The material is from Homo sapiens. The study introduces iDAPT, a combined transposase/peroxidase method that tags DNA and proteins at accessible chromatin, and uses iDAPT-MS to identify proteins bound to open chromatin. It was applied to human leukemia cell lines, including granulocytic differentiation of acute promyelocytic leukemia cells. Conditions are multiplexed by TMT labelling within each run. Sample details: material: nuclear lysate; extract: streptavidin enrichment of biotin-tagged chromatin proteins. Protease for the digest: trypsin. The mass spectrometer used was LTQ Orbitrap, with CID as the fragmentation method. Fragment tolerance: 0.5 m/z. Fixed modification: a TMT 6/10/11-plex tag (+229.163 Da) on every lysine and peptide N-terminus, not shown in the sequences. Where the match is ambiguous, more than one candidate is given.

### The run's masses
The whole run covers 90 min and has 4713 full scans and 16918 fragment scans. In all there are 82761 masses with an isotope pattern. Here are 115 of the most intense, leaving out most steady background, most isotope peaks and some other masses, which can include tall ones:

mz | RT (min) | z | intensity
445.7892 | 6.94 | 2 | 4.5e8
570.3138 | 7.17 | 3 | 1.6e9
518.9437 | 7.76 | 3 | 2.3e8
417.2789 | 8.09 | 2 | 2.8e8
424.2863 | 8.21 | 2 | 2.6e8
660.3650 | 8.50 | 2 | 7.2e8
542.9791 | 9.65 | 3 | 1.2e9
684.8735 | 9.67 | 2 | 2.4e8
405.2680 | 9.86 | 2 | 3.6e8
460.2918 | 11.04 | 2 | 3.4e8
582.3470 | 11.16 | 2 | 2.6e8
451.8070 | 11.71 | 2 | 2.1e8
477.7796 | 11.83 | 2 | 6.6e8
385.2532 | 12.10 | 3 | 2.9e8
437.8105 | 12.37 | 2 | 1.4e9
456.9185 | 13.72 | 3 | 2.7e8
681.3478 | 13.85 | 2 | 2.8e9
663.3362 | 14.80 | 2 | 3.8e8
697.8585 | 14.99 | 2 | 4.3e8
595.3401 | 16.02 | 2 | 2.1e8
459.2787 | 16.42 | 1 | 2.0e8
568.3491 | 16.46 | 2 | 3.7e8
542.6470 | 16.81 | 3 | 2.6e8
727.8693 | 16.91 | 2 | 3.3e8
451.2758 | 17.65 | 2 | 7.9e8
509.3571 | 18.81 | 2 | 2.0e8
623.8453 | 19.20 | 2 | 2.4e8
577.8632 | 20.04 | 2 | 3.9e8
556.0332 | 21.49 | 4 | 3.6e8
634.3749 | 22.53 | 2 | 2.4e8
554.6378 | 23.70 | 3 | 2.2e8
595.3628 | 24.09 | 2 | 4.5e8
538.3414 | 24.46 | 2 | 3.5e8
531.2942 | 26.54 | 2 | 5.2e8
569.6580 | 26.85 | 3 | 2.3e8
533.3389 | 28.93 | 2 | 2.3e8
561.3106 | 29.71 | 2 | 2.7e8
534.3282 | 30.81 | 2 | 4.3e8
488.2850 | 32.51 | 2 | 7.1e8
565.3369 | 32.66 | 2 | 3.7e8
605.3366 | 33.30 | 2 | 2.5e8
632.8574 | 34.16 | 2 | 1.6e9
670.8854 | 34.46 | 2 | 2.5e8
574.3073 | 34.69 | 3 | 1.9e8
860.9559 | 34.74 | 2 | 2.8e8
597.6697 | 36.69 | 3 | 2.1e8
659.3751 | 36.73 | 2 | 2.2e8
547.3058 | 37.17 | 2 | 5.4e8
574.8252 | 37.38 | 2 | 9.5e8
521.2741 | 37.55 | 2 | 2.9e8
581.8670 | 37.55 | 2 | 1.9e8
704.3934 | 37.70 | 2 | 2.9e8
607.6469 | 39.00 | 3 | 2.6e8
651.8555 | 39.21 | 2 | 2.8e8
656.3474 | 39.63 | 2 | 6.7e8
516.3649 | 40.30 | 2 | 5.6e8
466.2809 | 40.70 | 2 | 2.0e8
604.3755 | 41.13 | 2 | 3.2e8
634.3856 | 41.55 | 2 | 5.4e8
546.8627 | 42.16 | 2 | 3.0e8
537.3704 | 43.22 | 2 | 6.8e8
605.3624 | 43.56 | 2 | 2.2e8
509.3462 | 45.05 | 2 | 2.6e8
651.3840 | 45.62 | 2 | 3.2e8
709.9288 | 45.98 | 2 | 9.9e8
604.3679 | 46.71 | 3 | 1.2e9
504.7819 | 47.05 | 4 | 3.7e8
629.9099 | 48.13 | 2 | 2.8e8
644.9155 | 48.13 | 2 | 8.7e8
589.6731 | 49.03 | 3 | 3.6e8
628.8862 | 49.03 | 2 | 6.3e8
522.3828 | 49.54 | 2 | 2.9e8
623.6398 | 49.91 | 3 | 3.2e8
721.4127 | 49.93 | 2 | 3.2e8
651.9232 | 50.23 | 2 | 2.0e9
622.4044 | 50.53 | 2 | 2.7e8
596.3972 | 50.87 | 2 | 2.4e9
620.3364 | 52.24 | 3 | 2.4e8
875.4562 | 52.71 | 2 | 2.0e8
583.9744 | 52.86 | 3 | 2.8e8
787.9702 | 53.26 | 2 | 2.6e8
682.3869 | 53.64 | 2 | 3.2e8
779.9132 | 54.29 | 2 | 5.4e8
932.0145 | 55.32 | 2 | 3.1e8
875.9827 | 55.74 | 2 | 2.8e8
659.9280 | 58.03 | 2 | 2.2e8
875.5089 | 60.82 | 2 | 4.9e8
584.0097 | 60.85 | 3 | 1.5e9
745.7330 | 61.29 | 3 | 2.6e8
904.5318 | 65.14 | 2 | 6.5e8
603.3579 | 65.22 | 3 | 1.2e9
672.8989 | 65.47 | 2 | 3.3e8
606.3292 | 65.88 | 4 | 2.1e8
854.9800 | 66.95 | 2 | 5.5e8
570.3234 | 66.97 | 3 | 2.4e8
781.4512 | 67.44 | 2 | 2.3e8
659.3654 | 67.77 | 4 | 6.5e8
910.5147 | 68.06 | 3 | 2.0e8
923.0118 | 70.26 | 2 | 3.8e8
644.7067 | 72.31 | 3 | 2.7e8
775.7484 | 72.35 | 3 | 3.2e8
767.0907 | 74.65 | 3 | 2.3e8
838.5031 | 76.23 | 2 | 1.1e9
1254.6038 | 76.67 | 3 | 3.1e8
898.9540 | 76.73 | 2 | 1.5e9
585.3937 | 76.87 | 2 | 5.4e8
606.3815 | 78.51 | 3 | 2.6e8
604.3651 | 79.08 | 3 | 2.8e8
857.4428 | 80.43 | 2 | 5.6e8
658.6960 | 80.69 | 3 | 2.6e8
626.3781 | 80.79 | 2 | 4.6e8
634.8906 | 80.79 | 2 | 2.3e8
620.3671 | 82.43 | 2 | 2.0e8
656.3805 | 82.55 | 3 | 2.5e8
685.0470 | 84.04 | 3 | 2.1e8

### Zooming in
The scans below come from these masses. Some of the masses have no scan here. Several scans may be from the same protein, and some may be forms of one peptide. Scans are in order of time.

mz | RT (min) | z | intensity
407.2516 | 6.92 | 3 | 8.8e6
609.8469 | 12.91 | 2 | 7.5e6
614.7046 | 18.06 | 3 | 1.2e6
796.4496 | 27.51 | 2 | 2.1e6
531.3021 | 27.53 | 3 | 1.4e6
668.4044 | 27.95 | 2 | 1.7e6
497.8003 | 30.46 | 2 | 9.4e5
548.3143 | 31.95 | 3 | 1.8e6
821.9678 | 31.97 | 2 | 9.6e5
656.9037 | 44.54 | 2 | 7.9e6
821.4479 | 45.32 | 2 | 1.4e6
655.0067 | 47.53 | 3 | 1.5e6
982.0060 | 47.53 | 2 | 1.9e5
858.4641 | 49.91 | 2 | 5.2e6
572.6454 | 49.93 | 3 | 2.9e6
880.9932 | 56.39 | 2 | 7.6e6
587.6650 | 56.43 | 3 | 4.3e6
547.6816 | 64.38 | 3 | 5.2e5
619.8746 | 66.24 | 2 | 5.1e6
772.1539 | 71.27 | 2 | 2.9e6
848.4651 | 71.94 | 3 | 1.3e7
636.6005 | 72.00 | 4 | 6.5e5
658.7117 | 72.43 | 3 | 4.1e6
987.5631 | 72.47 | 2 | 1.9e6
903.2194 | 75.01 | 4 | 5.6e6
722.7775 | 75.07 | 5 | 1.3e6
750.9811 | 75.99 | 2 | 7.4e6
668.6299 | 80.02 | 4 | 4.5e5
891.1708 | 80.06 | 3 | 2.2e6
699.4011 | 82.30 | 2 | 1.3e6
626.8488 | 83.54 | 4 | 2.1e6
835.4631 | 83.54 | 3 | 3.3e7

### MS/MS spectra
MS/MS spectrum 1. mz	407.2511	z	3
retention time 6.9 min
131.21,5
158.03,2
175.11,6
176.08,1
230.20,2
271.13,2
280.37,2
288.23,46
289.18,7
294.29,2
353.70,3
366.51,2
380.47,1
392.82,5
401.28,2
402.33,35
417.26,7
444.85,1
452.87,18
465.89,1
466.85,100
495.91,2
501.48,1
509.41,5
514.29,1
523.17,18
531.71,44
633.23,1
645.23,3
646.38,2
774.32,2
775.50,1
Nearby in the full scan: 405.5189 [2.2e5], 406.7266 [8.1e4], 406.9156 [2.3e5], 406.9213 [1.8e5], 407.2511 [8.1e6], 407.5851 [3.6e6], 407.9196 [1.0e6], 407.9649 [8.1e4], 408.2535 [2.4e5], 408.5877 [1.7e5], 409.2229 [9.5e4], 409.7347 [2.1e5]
Possible identities:
  TSRTRTLR [75%]
Source protein: LysM and putative peptidoglycan-binding domain-containing protein 1 (LYSMD1, Q96S90), if the peptide is right
Annotation:
y1-NH3	158.03
y1	175.11
y2-NH3	271.13
y2	288.23
y6-H2O 2+	392.82
b6 2+	466.85
b7 2+	523.17

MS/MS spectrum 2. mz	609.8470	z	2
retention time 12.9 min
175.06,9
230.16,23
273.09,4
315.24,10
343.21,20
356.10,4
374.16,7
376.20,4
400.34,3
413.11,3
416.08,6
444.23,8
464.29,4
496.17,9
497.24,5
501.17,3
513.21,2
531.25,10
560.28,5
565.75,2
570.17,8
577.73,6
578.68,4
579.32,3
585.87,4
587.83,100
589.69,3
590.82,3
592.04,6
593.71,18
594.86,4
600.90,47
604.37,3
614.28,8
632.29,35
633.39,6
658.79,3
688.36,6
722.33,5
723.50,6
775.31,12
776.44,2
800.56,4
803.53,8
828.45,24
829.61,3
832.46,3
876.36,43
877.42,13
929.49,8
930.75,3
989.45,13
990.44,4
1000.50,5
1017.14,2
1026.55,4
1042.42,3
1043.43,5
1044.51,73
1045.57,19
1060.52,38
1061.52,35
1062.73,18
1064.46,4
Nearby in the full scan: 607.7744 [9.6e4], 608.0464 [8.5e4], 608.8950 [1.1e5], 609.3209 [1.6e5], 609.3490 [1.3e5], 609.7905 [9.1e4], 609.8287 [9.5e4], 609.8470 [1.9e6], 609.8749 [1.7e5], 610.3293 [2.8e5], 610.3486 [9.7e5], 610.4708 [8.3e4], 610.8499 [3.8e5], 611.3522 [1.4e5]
Possible identities:
  LTSTPVTDR [99%]
Source protein: PHD finger protein 19 (PHF19, Q5T6S3)
Annotation:
y1	175.06
y2-NH3	273.09
a1	315.24
b1	343.21
y3-NH3	374.16
b2	444.23
b3-H2O	513.21
b3	531.25
y5-NH3	570.17
precursor-H2O 2+	600.90
a4	604.37
b4-H2O	614.28
b4	632.29
b4 M+1	633.39
y6	688.36
y7	775.31
y7 M+1	776.44
b6	828.45
b6 M+1	829.61
y8	876.36
y8 M+1	877.42
b7	929.49
b8-H2O	1026.55
b8	1044.51
b8 M+1	1045.57

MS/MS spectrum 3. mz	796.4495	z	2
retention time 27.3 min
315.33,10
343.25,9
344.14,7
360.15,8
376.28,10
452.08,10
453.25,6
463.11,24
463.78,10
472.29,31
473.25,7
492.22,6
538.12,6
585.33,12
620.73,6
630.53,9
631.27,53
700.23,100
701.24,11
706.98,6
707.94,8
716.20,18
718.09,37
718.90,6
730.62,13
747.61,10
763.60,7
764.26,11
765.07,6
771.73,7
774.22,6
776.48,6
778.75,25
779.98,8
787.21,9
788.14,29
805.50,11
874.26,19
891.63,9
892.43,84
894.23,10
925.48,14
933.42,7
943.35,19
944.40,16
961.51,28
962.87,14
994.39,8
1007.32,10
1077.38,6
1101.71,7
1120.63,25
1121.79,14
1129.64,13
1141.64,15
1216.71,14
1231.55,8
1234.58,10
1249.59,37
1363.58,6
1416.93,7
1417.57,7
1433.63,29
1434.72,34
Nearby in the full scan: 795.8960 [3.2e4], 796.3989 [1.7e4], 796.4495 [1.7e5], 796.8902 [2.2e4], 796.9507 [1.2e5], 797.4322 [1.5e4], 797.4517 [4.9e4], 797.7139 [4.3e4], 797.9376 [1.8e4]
Possible identities:
  IELDSSSPASK [99%]
Source protein: Cyclin-dependent kinase 2-interacting protein (CINP, Q9BW66)
Annotation:
a1	315.33
b1	343.25
y1	376.28
y2	463.11
b2	472.29
b2 M+1	473.25
b3	585.33
y4	631.27
b4	700.23
b4 M+1	701.24
y5	718.09
y5 M+1	718.90
y6	805.50
b6	874.26
y7	892.43
a7	933.42
b7-H2O	943.35
b7	961.51
y8	1007.32
y9	1120.63
y9 M+1	1121.79
b9	1129.64
b10	1216.71
y10-H2O	1231.55
y10	1249.59

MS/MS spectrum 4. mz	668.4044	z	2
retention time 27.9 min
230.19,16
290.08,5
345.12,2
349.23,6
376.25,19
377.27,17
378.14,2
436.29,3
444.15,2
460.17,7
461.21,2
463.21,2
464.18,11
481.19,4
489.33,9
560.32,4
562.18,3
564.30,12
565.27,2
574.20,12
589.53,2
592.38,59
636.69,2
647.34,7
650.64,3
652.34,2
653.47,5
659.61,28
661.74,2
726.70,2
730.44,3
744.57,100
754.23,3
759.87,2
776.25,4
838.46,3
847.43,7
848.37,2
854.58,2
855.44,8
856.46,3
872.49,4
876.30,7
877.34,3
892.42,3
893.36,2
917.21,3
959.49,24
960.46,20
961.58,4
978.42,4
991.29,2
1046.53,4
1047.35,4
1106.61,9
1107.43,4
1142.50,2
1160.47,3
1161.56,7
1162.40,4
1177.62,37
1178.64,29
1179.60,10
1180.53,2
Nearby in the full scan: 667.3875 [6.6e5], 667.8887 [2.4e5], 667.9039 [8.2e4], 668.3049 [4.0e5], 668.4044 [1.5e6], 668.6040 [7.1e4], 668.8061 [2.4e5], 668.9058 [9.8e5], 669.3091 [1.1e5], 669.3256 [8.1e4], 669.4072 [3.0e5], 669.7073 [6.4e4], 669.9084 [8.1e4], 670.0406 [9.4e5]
Possible identities:
  FSQPSALK [99%]
Source protein: GDNF-inducible zinc finger protein 1 (GZF1, Q9H116)
Annotation:
a1	349.23
y1	376.25
a2	436.29
b2	464.18
y2	489.33
y3	560.32
a3	564.30
b3-H2O	574.20
b3	592.38
y4	647.34
precursor-H2O 2+	659.61
y5	744.57
b5	776.25
b6	847.43
b6 M+1	848.37
y6-H2O	854.58
y6-NH3	855.44
y6-NH3 M+1	856.46
y6	872.49
y7	959.49

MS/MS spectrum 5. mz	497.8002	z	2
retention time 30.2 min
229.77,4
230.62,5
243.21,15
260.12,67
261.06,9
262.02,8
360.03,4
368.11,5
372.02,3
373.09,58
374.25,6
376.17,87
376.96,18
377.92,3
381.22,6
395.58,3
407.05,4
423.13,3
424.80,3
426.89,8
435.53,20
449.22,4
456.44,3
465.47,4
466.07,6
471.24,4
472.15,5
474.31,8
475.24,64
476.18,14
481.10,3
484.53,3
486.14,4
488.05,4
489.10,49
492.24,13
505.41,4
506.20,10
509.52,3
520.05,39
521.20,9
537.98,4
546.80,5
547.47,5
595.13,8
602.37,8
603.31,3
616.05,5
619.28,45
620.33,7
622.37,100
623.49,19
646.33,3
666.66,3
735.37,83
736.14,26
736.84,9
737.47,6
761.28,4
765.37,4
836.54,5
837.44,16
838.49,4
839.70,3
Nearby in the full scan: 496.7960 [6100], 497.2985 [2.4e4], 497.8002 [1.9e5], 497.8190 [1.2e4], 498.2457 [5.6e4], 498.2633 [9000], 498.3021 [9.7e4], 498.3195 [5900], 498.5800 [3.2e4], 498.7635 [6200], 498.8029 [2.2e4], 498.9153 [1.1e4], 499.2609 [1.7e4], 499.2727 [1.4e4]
Possible identities: no reliable match

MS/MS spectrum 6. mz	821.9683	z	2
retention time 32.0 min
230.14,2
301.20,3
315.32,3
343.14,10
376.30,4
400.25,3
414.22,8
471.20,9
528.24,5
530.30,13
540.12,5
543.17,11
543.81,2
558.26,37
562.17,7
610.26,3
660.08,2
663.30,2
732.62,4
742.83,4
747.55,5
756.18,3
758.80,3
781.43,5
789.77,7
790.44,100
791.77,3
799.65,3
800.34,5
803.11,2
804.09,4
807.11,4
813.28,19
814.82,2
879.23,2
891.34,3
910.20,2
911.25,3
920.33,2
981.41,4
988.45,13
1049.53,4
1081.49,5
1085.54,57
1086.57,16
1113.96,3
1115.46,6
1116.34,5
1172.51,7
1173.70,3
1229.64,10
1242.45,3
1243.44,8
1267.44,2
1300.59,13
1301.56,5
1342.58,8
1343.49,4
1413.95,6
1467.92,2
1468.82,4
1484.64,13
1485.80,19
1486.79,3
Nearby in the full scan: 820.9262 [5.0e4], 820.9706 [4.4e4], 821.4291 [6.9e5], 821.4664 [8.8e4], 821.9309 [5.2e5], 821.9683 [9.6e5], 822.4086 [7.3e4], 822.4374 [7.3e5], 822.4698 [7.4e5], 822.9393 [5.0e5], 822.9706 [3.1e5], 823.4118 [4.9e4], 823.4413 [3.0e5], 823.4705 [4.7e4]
Possible identities:
  LAGSPPGSGQWK [99%]
Source protein: Taperin (TPRN, Q4KMQ1)
Annotation:
a1	315.32
b1	343.14
y1	376.30
b2	414.22
b3	471.20
a4	530.30
y8 2+	543.17
b4	558.26
y2	562.17
a7	781.43
y6	891.34
y7	988.45
b10	1081.49
y8	1085.54
y8 M+1	1086.57
y9	1172.51
y9 M+1	1173.70
y10	1229.64
b11	1267.44
y11	1300.59
y11 M+1	1301.56

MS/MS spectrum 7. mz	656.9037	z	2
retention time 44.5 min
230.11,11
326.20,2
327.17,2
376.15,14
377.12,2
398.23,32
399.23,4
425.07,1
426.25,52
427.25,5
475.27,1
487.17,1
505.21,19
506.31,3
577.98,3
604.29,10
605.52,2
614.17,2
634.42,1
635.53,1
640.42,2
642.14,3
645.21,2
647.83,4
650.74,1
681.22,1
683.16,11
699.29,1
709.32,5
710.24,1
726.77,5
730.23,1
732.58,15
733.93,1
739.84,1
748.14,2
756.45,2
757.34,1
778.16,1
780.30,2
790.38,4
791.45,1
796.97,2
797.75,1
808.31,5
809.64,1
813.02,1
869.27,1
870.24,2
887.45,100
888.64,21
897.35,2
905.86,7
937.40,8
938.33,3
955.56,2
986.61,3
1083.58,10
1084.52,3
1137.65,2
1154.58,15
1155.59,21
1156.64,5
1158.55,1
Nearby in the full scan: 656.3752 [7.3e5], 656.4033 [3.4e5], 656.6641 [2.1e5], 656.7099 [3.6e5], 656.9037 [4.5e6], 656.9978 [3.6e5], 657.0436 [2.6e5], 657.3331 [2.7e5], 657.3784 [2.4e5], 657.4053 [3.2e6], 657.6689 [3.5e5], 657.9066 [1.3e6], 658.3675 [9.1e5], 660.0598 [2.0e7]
Possible identities:
  PVPWVEK [99%]
Source protein: Replication factor C subunit 4 (RFC4, P35249)
Annotation:
y1	376.15
y1 M+1	377.12
a2	398.23
b2	426.25
b2 M+1	427.25
y2 or b3-H2O	505.21
y3	604.29
precursor-H2O 2+	647.83
b4	709.32
b4 M+1	710.24
b5	808.31
y5	887.45
y5 M+1	888.64
b6	937.40
b6 M+1	938.33
y6	986.61

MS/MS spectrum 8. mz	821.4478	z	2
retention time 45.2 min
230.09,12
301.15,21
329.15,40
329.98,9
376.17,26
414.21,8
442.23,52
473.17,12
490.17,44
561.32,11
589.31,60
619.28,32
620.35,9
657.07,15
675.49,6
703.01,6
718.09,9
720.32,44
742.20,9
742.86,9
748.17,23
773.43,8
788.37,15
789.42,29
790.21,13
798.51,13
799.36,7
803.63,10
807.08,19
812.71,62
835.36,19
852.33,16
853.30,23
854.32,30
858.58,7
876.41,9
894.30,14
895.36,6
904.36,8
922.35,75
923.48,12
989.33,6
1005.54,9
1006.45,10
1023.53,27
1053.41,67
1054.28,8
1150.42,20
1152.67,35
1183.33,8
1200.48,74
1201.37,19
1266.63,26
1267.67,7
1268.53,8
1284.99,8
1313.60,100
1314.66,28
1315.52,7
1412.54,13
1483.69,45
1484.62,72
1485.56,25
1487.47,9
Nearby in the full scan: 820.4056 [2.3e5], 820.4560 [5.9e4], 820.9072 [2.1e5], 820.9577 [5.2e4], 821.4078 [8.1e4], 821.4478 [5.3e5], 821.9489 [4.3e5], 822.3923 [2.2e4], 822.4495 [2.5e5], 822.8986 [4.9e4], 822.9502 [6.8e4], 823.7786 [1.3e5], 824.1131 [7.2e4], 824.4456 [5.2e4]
Possible identities:
  VLFMSSEENK [99%]
Source protein: Glycoprotein-N-acetylgalactosamine 3-beta-galactosyltransferase 1 (C1GALT1, Q9NS00)
Annotation:
a1	301.15
b1	329.15
y1	376.17
a2	414.21
b2	442.23
y2-NH3	473.17
y2	490.17
a3	561.32
b3	589.31
y3	619.28
y3 M+1	620.35
b4	720.32
y4	748.17
b5-H2O	789.42
precursor-H2O 2+	812.71
y5	835.36
b6-H2O	876.41
b6	894.30
b6 M+1	895.36
y6-H2O	904.36
y6	922.35
y6 M+1	923.48
b7-H2O	1005.54
b7	1023.53
y7	1053.41
y7 M+1	1054.28
b8	1152.67
y8-NH3	1183.33
y8	1200.48
y8 M+1	1201.37
b9	1266.63
b9 M+1	1267.67
y9	1313.60
y9 M+1	1314.66

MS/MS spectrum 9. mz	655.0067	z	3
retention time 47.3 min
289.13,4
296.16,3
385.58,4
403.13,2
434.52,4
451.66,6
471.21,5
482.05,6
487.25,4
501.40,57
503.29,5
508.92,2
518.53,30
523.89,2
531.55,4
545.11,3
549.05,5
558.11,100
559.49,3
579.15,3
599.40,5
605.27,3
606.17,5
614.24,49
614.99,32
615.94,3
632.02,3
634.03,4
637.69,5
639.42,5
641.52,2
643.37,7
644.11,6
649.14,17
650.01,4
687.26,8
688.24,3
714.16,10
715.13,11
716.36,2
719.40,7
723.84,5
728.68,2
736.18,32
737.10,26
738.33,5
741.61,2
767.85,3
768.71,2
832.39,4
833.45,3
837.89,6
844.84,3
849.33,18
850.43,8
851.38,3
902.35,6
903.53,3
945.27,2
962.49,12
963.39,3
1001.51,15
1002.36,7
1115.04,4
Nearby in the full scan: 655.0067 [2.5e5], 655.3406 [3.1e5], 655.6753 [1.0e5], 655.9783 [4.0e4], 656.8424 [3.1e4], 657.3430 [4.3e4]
Possible identities:
  QISETNVILSMDNNR [99%]
Source protein: Keratin, type II cytoskeletal 1 (KRT1, P04264) (or a close relative), a common contaminant
Annotation:
y2	289.13
y3	403.13
b2	471.21
b7 2+	501.40
b8 2+ or b3	558.11
b9 2+	614.24
y5	649.14
y5 M+1	650.01
b4	687.26
b4 M+1	688.24
b11-H2O 2+	714.16
y6	736.18
b13 2+	837.89
y7	849.33
y7 M+1	850.43
b6	902.35
b6 M+1	903.53
y8	962.49
y8 M+1	963.39
b7	1001.51
b7 M+1	1002.36

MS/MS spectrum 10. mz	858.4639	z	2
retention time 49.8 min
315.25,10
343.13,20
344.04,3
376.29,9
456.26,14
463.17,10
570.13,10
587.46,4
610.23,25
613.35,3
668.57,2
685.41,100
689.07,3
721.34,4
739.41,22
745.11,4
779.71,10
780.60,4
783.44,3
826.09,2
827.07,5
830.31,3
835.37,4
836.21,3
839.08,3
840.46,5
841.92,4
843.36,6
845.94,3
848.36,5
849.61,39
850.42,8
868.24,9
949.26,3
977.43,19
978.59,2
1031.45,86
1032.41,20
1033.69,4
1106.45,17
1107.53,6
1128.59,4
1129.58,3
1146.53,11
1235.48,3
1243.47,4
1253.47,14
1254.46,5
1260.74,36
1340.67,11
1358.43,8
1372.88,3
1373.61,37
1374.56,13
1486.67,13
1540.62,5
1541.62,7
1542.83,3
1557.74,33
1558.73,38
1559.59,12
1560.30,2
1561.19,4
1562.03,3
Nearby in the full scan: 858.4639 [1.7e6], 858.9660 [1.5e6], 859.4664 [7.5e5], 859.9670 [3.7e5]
Possible identities:
  IINDYEEFSK [99%]
Source protein: Caspase-8 (CASP8, Q14790)
Annotation:
a1	315.25
b1	343.13
y1	376.29
b2	456.26
y2	463.17
b3	570.13
y3	610.23
b4	685.41
y4-H2O	721.34
y4	739.41
b5-H2O	830.31
b5	848.36
precursor-H2O 2+	849.61
y5	868.24
b6	977.43
b6 M+1	978.59
y6	1031.45
y6 M+1	1032.41
b7	1106.45
b7 M+1	1107.53
y7-H2O	1128.59
y7	1146.53
b8-H2O	1235.48
y8-NH3	1243.47
b8	1253.47
b8 M+1	1254.46
y8	1260.74
b9	1340.67
y9	1373.61
y9 M+1	1374.56

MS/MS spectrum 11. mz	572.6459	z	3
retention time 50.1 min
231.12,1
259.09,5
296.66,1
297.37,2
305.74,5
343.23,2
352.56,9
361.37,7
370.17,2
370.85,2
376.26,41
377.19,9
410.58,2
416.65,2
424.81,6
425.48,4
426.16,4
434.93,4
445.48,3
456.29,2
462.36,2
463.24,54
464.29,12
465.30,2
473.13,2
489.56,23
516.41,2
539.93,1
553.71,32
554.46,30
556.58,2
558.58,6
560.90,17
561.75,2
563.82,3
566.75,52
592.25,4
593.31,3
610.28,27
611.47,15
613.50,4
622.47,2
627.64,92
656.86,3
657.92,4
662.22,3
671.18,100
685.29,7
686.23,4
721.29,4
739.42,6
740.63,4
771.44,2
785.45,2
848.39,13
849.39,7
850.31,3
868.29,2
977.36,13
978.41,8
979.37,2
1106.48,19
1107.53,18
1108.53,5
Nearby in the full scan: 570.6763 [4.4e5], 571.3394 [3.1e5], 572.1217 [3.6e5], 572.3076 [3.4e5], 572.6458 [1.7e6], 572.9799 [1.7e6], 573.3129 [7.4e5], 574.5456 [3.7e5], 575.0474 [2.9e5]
The same neutral mass as scan 10, in a different charge state and at about the same time. Recurring here: that scan's b4, b5, b6, b7, y1, y2, y3 and y4.
Possible identities:
  IINDYEEFSK [99%]
Source protein: Caspase-8 (CASP8, Q14790)
Annotation:
y3 2+	305.74
b1	343.23
y4 2+	370.17
y1	376.26
y1 M+1	377.19
b5 2+	424.81
y5 2+	434.93
b2	456.29
y2	463.24
y2 M+1	464.29
b6 2+	489.56
b7 2+	553.71
precursor-H2O 3+	566.75
y3-H2O	592.25
y3	610.28
b8 2+	627.64
b9 2+	671.18
b4	685.29
b4 M+1	686.23
y4-H2O	721.29
y4	739.42
b5	848.39
b5 M+1	849.39
b6	977.36
b6 M+1	978.41
b7	1106.48

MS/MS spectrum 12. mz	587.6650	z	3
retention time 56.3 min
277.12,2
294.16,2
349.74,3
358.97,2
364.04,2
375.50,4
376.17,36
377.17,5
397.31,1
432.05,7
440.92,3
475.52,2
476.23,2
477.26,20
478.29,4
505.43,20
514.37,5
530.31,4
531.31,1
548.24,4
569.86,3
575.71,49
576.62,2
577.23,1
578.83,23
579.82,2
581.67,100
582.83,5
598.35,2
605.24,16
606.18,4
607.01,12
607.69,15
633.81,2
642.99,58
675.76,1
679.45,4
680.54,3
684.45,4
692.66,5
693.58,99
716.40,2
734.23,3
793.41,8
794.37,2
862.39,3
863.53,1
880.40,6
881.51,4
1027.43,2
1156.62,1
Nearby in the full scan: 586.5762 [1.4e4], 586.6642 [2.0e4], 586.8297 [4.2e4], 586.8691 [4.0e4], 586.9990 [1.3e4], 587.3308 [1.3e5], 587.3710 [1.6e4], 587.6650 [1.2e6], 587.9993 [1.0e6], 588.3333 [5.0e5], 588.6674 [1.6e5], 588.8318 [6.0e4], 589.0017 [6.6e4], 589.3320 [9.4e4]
Possible identities:
  SLSYLSFEGATK [99%]
Source protein: Exosome complex component RRP40 (EXOSC3, Q9NQT5)
Annotation:
y1	376.17
y1 M+1	377.17
y2	477.26
y2 M+1	478.29
b7-H2O 2+	505.43
b7 2+	514.37
y3-H2O	530.31
y3-H2O M+1	531.31
y3	548.24
b8-H2O 2+	569.86
b8 2+	578.83
precursor-H2O 3+	581.67
y4	605.24
y4 M+1	606.18
b9 2+	607.69
b10 2+	642.99
b11-H2O 2+	684.45
b11 2+	693.58
y5-H2O	716.40
y5	734.23
b5	793.41
b5 M+1	794.37
b6-H2O	862.39
b6-H2O M+1	863.53
b6	880.40
b7	1027.43
b8	1156.62

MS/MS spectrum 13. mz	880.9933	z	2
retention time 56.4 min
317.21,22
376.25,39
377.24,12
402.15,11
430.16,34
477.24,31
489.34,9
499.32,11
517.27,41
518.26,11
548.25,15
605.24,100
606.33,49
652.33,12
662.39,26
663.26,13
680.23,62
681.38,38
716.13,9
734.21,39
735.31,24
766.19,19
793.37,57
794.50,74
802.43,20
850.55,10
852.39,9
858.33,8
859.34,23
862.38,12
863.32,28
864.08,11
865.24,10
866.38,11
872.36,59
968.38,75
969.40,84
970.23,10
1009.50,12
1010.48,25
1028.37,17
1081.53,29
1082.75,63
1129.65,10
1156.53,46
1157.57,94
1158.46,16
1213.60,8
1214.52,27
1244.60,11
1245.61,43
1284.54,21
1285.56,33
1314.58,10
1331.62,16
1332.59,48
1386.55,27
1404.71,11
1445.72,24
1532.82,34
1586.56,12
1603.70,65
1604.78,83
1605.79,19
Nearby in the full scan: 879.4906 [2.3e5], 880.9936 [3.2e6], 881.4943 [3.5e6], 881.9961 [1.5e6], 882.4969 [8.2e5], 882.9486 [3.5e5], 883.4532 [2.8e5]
Same neutral mass as scan 12, at another charge and at about the same time. Recurring here: scan 12's b5, b8, y1, y2, y3, y4 and y5.
Possible identities:
  SLSYLSFEGATK [99%]
Source protein: Exosome complex component RRP40 (EXOSC3, Q9NQT5)
Annotation:
b1	317.21
y1	376.25
y1 M+1	377.24
a2	402.15
b2	430.16
y2	477.24
a3	489.34
b3-H2O	499.32
b3	517.27
b3 M+1	518.26
y3	548.25
y4	605.24
y4 M+1	606.33
a4	652.33
b4-H2O	662.39
b4-H2O M+1	663.26
b4	680.23
y5	734.21
y5 M+1	735.31
b5	793.37
a6	852.39
b6-H2O	862.38
precursor-H2O 2+	872.36
y7	968.38
b7-H2O	1009.50
y8	1081.53
b8	1156.53
b9	1213.60
y9	1244.60
b10	1284.54
y10-NH3	1314.58
y10	1331.62

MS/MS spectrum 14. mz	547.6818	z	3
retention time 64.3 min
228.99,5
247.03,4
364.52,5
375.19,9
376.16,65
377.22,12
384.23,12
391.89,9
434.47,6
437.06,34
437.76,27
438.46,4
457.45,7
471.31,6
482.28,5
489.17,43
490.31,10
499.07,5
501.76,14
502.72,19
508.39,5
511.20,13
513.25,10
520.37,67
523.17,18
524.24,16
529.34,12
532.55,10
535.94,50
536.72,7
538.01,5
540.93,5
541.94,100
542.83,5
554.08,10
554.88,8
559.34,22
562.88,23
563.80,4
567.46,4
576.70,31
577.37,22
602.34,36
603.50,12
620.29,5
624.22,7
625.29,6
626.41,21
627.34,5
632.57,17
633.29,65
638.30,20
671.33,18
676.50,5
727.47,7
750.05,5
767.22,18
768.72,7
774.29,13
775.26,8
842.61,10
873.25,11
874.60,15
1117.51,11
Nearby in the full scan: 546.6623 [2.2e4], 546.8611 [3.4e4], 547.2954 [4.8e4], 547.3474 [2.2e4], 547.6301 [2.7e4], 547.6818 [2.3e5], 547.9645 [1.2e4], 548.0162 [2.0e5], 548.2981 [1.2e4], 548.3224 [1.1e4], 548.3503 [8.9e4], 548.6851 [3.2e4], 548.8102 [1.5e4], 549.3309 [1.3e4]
Possible identities:
  ENPTGVVLLLK [99%]
Source protein: CNK3/IPCEF1 fusion protein (CNK3/IPCEF1, G9CGD6) (or a close relative)
Annotation:
b5 2+	364.52
y1	376.16
y1 M+1	377.22
y6 2+	457.45
y2-H2O	471.31
y2	489.17
y2 M+1	490.31
b8-H2O 2+	511.20
b8 2+	520.37
y8 2+	535.94
precursor-H2O 3+	541.94
b9 2+	576.70
y3	602.34
y3 M+1	603.50
b10 2+	633.29
b4	671.33

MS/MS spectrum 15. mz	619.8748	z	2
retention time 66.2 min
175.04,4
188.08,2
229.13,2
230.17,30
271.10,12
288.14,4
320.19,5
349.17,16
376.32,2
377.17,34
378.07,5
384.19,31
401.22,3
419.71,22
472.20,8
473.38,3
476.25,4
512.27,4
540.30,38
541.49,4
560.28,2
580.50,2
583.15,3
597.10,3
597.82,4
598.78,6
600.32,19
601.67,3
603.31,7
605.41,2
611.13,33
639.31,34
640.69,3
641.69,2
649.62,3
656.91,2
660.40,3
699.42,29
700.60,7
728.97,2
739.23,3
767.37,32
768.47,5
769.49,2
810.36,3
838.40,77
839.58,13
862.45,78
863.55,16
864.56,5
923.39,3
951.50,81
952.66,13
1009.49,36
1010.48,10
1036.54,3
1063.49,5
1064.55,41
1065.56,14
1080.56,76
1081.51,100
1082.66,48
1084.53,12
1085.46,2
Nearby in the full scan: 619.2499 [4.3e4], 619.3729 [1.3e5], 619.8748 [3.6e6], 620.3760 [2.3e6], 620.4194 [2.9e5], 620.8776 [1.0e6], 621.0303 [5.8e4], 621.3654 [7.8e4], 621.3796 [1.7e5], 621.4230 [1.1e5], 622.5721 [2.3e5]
Possible identities:
  FYVQALLR [99%]
Source protein: Kelch-like ECH-associated protein 1 (KEAP1, Q14145)
Annotation:
y1	175.04
y2-NH3	271.10
y2	288.14
a1	349.17
b1	377.17
b1 M+1	378.07
y3-NH3	384.19
y3	401.22
y4	472.20
y4 M+1	473.38
a2	512.27
b2	540.30
b2 M+1	541.49
y5	600.32
precursor-H2O 2+	611.13
b3	639.31
y6	699.42
y6 M+1	700.60
b4	767.37
b4 M+1	768.47
b5	838.40
b5 M+1	839.58
y7	862.45
y7 M+1	863.55
b6	951.50
b6 M+1	952.66
a7	1036.54
b7	1064.55
b7 M+1	1065.56

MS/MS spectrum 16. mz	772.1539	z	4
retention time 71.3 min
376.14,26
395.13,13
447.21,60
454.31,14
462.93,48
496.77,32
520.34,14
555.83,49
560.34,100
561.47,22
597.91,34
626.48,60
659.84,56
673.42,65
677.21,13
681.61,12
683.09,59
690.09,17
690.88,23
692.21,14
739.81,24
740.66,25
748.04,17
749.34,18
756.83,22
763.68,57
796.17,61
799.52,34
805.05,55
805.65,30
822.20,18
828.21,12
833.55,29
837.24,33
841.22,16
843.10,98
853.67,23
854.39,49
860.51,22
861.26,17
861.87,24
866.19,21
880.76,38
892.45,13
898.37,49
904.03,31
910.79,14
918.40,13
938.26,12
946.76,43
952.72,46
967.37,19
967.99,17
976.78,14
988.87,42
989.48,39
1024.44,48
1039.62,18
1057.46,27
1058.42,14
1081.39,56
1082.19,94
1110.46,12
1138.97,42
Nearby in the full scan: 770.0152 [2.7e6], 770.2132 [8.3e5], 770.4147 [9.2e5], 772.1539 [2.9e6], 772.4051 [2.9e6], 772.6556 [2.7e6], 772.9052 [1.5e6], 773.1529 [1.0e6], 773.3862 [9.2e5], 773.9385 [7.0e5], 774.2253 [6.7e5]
Possible identities:
  GDFYESEHGINIDLNIN[+0.9840]NHLIAK [65%]
  GDFYESEHGINIDLNINN[+0.9840]HLIAK [15%]
  GDFYESEHGINIDLN[+0.9840]INNHLIAK [10%]
These differ only in where the modification sits.
Source protein: Protein SON (SON, P18583)
Annotation for the leading candidate:
y1	376.14
y2	447.21
y6 2+	462.93
y3	560.34
y3 M+1	561.47
b8 2+	597.91
b9 2+	626.48
y4	673.42
y16 3+	677.21
b11 2+	739.81
y11 2+	748.04
y18 3+	749.34
b5	841.22
b13 2+	854.39
y13 2+	861.87
b14 2+	910.79
y14 2+	918.40
y15 2+	946.76
b15 2+	967.37
b16 2+	1024.44
y7	1039.62
b7	1057.46
b7 M+1	1058.42
b17 2+	1081.39
b18 2+	1138.97

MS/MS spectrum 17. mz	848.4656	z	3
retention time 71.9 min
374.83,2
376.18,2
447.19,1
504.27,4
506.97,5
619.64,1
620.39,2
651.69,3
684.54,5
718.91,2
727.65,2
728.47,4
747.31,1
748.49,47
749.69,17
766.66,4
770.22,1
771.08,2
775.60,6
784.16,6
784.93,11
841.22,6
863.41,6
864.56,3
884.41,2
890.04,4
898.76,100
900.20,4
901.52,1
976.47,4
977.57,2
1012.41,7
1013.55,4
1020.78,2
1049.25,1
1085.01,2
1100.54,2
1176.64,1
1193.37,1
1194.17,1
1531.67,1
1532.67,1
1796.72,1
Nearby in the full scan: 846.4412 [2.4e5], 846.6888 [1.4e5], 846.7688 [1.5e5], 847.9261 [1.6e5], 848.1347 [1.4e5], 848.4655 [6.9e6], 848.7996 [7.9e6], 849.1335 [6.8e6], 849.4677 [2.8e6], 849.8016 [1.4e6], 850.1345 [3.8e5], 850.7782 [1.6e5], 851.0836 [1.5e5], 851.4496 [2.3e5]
Possible identities:
  DRGNVLQPEESLLDPFGAK [99%]
Source protein: BMP-2-inducible protein kinase (BMP2K, Q9NSY1)
Annotation:
y3	504.27
b7 2+	506.97
b10 2+	684.54
b11-H2O 2+	718.91
y5	748.49
y5 M+1	749.69
y12 2+	766.66
b12-H2O 2+	775.60
b13 2+	841.22
y6	863.41
y6 M+1	864.56
b6	884.41
b14 2+	898.76
y7	976.47
y7 M+1	977.57
b7	1012.41
b7 M+1	1013.55
b18 2+	1085.01
y18 2+	1100.54
y9	1176.64
y12	1531.67
y12 M+1	1532.67

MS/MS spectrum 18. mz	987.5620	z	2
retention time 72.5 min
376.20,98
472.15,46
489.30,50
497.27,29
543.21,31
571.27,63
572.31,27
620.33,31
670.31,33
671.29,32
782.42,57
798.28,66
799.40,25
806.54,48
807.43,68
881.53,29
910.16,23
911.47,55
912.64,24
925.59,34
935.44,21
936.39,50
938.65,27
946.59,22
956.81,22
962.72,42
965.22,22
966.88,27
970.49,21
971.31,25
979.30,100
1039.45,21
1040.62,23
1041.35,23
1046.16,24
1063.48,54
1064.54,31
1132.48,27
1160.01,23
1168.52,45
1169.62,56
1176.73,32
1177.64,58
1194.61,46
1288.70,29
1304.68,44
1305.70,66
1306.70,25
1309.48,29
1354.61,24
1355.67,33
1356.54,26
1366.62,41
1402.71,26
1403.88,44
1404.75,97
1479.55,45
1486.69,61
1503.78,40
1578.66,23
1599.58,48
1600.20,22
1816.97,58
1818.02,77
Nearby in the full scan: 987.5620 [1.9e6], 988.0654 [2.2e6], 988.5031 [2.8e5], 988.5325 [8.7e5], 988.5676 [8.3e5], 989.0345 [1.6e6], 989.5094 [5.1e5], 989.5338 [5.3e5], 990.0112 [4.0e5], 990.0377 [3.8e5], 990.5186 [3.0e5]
Possible identities:
  NQVVQLQEWMIK [99%]
Source protein: Mis18-binding protein 1 (MIS18BP1, Q6P0N0)
Annotation:
y1	376.20
b2	472.15
y2	489.30
a3	543.21
b3	571.27
b3 M+1	572.31
y3	620.33
b4	670.31
b5	798.28
b5 M+1	799.40
y4	806.54
b6	911.47
b6 M+1	912.64
y5	935.44
b7	1039.45
y6	1063.48
y6 M+1	1064.54
b8	1168.52
y7	1176.73
y8	1304.68
b9	1354.61
y9	1403.88

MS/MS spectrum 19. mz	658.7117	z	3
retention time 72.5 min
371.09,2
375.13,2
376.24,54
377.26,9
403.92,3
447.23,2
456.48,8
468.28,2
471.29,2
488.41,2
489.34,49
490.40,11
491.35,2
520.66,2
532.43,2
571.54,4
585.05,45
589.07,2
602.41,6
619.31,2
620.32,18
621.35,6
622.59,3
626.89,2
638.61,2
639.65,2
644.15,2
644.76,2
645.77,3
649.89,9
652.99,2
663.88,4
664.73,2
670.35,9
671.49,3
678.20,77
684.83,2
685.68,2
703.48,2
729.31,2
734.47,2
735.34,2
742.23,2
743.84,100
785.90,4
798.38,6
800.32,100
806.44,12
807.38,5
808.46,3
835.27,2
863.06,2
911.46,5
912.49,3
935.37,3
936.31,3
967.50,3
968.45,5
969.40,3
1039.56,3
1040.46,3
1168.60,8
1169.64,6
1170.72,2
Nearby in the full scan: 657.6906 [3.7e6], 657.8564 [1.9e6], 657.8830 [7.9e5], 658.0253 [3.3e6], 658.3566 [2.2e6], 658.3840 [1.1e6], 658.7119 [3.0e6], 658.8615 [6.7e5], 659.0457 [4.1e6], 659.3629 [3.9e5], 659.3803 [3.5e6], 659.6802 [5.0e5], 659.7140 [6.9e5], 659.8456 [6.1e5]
The same neutral mass as scan 18, in a different charge state and at about the same time. Recurring here: that scan's b5, b6, b7, b8, y1, y2, y3 and y4.
Possible identities:
  NQVVQLQEWMIK [99%]
Source protein: Mis18-binding protein 1 (MIS18BP1, Q6P0N0)
Annotation:
y1	376.24
y1 M+1	377.26
b6-H2O 2+	447.23
y2	489.34
y2 M+1	490.40
b8 2+	585.05
y3-H2O	602.41
y3	620.32
y3 M+1	621.35
b4	670.35
b4 M+1	671.49
b9 2+	678.20
b10 2+	743.84
b5	798.38
b11 2+	800.32
y4	806.44
y4 M+1	807.38
b6	911.46
b6 M+1	912.49
b7	1039.56
b8	1168.60
b8 M+1	1169.64

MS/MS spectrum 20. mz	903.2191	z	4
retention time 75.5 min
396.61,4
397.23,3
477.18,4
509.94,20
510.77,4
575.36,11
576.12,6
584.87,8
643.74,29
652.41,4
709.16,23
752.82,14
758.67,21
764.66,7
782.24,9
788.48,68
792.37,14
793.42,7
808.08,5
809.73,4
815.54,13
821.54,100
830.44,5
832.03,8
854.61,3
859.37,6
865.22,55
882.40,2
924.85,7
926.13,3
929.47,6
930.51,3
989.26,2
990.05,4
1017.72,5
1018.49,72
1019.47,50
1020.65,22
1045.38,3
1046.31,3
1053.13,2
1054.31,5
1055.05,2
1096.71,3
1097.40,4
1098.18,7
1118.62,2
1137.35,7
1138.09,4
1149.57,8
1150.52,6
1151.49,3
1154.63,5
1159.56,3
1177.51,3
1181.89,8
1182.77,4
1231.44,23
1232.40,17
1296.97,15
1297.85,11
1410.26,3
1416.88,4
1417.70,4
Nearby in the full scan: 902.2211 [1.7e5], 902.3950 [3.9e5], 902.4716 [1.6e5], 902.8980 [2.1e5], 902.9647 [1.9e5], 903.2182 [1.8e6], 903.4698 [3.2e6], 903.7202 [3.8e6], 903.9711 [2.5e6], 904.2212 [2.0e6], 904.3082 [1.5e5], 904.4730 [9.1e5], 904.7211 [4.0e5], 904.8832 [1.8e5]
Possible identities:
  TAELSVVSTSVISEQSEQSVAVMPEPSMTK [90%]
Source protein: Protein SON (SON, P18583)
Annotation:
y2	477.18
y7 2+	509.94
y8 2+	575.36
b12 2+	709.16
y5	792.37
y5 M+1	793.42
b6	830.44
b7	929.47
b7 M+1	930.51
y7	1018.49
y7 M+1	1019.47
b18 2+	1053.13
b19 2+	1096.71
y18 2+	1097.40
y8	1149.57
y8 M+1	1150.52
b21 2+	1181.89
b22 2+ or y9-NH3	1231.44
b23 2+	1296.97
b12	1416.88
b12 M+1	1417.70

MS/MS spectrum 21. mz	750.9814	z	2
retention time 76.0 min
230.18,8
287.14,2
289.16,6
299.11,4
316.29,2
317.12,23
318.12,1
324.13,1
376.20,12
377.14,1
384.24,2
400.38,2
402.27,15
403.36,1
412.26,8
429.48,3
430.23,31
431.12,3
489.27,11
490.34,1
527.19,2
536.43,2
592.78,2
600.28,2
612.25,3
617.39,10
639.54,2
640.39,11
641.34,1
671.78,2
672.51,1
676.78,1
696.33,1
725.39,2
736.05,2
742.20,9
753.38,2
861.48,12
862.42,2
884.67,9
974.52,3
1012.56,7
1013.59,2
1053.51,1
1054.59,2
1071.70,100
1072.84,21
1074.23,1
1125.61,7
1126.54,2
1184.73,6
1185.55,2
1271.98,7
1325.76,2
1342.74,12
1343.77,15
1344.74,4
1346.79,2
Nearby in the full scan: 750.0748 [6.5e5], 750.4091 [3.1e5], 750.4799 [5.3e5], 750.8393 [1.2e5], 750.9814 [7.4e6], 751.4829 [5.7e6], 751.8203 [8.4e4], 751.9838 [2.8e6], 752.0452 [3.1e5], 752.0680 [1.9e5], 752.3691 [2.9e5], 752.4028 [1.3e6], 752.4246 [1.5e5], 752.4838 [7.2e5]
Possible identities:
  SIPILMQLK [99%]
Source protein: Probable ATP-dependent RNA helicase DDX52 (DDX52, Q9Y2R4)
Annotation:
a1	289.16
b1	317.12
y1	376.20
y1 M+1	377.14
a2	402.27
b2-H2O	412.26
b2	430.23
b2 M+1	431.12
y2	489.27
y2 M+1	490.34
y7 2+	536.43
y3	617.39
b4	640.39
b4 M+1	641.34
precursor-H2O 2+	742.20
b5	753.38
y5	861.48
y5 M+1	862.42
b6	884.67
y6	974.52
b7	1012.56
b7 M+1	1013.59
y7	1071.70
y7 M+1	1072.84
b8	1125.61
b8 M+1	1126.54
y8	1184.73
y8 M+1	1185.55

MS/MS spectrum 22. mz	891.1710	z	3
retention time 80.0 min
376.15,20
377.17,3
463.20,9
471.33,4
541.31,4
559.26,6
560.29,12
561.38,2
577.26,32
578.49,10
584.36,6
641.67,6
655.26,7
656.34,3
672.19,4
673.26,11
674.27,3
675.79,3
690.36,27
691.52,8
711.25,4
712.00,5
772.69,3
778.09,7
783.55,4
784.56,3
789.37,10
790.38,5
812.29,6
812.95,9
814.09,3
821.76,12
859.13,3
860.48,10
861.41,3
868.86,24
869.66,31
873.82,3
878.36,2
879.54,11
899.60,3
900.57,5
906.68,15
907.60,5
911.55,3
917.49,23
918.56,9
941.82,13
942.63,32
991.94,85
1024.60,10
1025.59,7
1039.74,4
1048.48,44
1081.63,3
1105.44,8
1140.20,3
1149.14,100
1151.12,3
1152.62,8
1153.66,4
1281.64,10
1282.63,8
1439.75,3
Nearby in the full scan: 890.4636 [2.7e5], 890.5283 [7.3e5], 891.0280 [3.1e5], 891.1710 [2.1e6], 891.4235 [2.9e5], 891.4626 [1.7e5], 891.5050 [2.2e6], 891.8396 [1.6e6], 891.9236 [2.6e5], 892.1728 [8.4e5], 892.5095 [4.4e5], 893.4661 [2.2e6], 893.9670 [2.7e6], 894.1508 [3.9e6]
Possible identities:
  QLLAQQLGAESADSIGAVLNSK [99%]
Source protein: N(6)-adenosine-methyltransferase non-catalytic subunit METTL14 (METTL14, Q9HCE5)
Annotation:
y1	376.15
y1 M+1	377.17
y2	463.20
b2	471.33
y3-NH3	560.29
y3-NH3 M+1	561.38
y3	577.26
b3	584.36
b4	655.26
b4 M+1	656.34
y4-NH3	673.26
y4-NH3 M+1	674.27
b11-H2O 2+	675.79
y4	690.36
y4 M+1	691.52
b13 2+	778.09
b5	783.55
b5 M+1	784.56
y5	789.37
y5 M+1	790.38
b14 2+	821.76
y6	860.48
y6 M+1	861.41
b15-H2O 2+	868.86
b16 2+	906.68
b6	911.55
y7	917.49
y7 M+1	918.56
b17 2+	941.82
b18 2+	991.94
b7	1024.60
b7 M+1	1025.59
b19 2+	1048.48
b8	1081.63
b9	1152.62
b9 M+1	1153.66
b10	1281.64
b10 M+1	1282.63
b12	1439.75

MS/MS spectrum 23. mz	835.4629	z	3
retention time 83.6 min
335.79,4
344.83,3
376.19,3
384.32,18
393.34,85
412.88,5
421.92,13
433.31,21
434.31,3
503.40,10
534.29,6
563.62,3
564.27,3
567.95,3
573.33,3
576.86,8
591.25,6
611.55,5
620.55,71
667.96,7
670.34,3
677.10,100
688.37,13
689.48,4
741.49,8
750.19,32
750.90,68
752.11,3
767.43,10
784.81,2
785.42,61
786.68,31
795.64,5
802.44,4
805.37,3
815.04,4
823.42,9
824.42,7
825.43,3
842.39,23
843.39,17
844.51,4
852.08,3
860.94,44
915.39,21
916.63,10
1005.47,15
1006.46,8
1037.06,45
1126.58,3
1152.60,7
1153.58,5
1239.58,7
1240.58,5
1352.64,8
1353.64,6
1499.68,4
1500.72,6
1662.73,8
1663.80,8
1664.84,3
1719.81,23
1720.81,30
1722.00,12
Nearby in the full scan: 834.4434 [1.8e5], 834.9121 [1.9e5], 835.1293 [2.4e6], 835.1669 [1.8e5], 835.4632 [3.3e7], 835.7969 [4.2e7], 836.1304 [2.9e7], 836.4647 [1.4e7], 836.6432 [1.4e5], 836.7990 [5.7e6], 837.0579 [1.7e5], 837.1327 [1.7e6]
Possible identities:
  SLEGADLPNLLFYGPPGTGK [99%]
Source protein: Replication factor C subunit 4 (RFC4, P35249)
Annotation:
y5 2+	344.83
y1	376.19
y6 2+	393.34
y7 2+	421.92
y2	433.31
y2 M+1	434.31
y8 2+	503.40
y3	534.29
y4-H2O	573.33
y9 2+	576.86
y4	591.25
b10 2+	620.55
b11-H2O 2+	667.96
y5-H2O	670.34
b11 2+	677.10
y5	688.37
y5 M+1	689.48
b12-H2O 2+	741.49
b12 2+	750.90
y6-H2O	767.43
y6	785.42
y13 2+	795.64
b6	802.44
b13-H2O 2+ or b13-NH3 2+	823.42
y7	842.39
y14 2+	852.08
b14 2+	860.94
b7	915.39
y8	1005.47
y8 M+1	1006.46
b9	1126.58
y9	1152.60
y9 M+1	1153.58
b10	1239.58
b10 M+1	1240.58
b11	1352.64
b11 M+1	1353.64
b12	1499.68
b13	1662.73
b13 M+1	1663.80
b14	1719.81
b14 M+1	1720.81

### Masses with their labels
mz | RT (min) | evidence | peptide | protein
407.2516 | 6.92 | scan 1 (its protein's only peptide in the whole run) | TSRTRTLR (uncertain) | LYSMD1, if the peptide is right (rests on one peptide)
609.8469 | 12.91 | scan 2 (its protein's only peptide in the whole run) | LTSTPVTDR | PHF19 (rests on one peptide)
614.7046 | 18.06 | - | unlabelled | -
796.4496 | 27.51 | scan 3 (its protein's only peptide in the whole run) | IELDSSSPASK | CINP (rests on one peptide)
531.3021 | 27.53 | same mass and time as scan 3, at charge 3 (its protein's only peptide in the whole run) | IELDSSSPASK | CINP (rests on one peptide)
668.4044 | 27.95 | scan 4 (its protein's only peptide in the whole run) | FSQPSALK | GZF1 (rests on one peptide)
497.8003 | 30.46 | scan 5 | unlabelled | -
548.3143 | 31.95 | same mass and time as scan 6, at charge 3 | LAGSPPGSGQWK | TPRN
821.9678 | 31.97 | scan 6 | LAGSPPGSGQWK | TPRN
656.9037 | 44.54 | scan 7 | PVPWVEK | RFC4
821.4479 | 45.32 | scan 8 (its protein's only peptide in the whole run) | VLFMSSEENK | C1GALT1 (rests on one peptide)
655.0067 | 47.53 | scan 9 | QISETNVILSMDNNR | KRT1 (or a close relative), a contaminant
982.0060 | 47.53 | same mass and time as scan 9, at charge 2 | QISETNVILSMDNNR | KRT1 (or a close relative), a contaminant
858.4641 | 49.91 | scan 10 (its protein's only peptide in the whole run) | IINDYEEFSK | CASP8 (rests on one peptide)
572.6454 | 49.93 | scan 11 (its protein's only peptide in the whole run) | IINDYEEFSK | CASP8 (rests on one peptide)
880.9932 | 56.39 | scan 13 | SLSYLSFEGATK | EXOSC3
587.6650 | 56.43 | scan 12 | SLSYLSFEGATK | EXOSC3
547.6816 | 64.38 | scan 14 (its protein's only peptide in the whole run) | ENPTGVVLLLK | CNK3/IPCEF1 (or a close relative) (rests on one peptide)
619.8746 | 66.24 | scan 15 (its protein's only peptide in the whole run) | FYVQALLR | KEAP1 (rests on one peptide)
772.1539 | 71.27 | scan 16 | GDFYESEHGINIDLNIN[+0.9840]NHLIAK (site uncertain) | SON
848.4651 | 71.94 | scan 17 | DRGNVLQPEESLLDPFGAK | BMP2K
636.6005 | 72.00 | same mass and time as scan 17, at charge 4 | DRGNVLQPEESLLDPFGAK | BMP2K
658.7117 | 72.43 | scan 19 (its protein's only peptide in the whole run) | NQVVQLQEWMIK | MIS18BP1 (rests on one peptide)
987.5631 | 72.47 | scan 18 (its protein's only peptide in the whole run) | NQVVQLQEWMIK | MIS18BP1 (rests on one peptide)
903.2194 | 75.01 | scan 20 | TAELSVVSTSVISEQSEQSVAVMPEPSMTK | SON
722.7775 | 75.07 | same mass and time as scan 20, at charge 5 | TAELSVVSTSVISEQSEQSVAVMPEPSMTK | SON
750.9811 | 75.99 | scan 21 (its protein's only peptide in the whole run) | SIPILMQLK | DDX52 (rests on one peptide)
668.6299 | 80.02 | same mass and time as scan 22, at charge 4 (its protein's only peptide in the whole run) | QLLAQQLGAESADSIGAVLNSK | METTL14 (rests on one peptide)
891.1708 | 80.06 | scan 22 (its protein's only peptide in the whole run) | QLLAQQLGAESADSIGAVLNSK | METTL14 (rests on one peptide)
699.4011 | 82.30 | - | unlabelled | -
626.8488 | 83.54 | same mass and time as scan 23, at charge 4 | SLEGADLPNLLFYGPPGTGK | RFC4
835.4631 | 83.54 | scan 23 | SLEGADLPNLLFYGPPGTGK | RFC4

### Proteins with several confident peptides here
- Scans 7 and 23: 2 peptides of Replication factor C subunit 4 (RFC4, P35249). These scans cover residues 37-43 and 65-84 of its 363 residues.
- Scans 16 and 20: 2 peptides of Protein SON (SON, P18583). These scans cover residues 211-240 and 1521-1543 of its 2426 residues.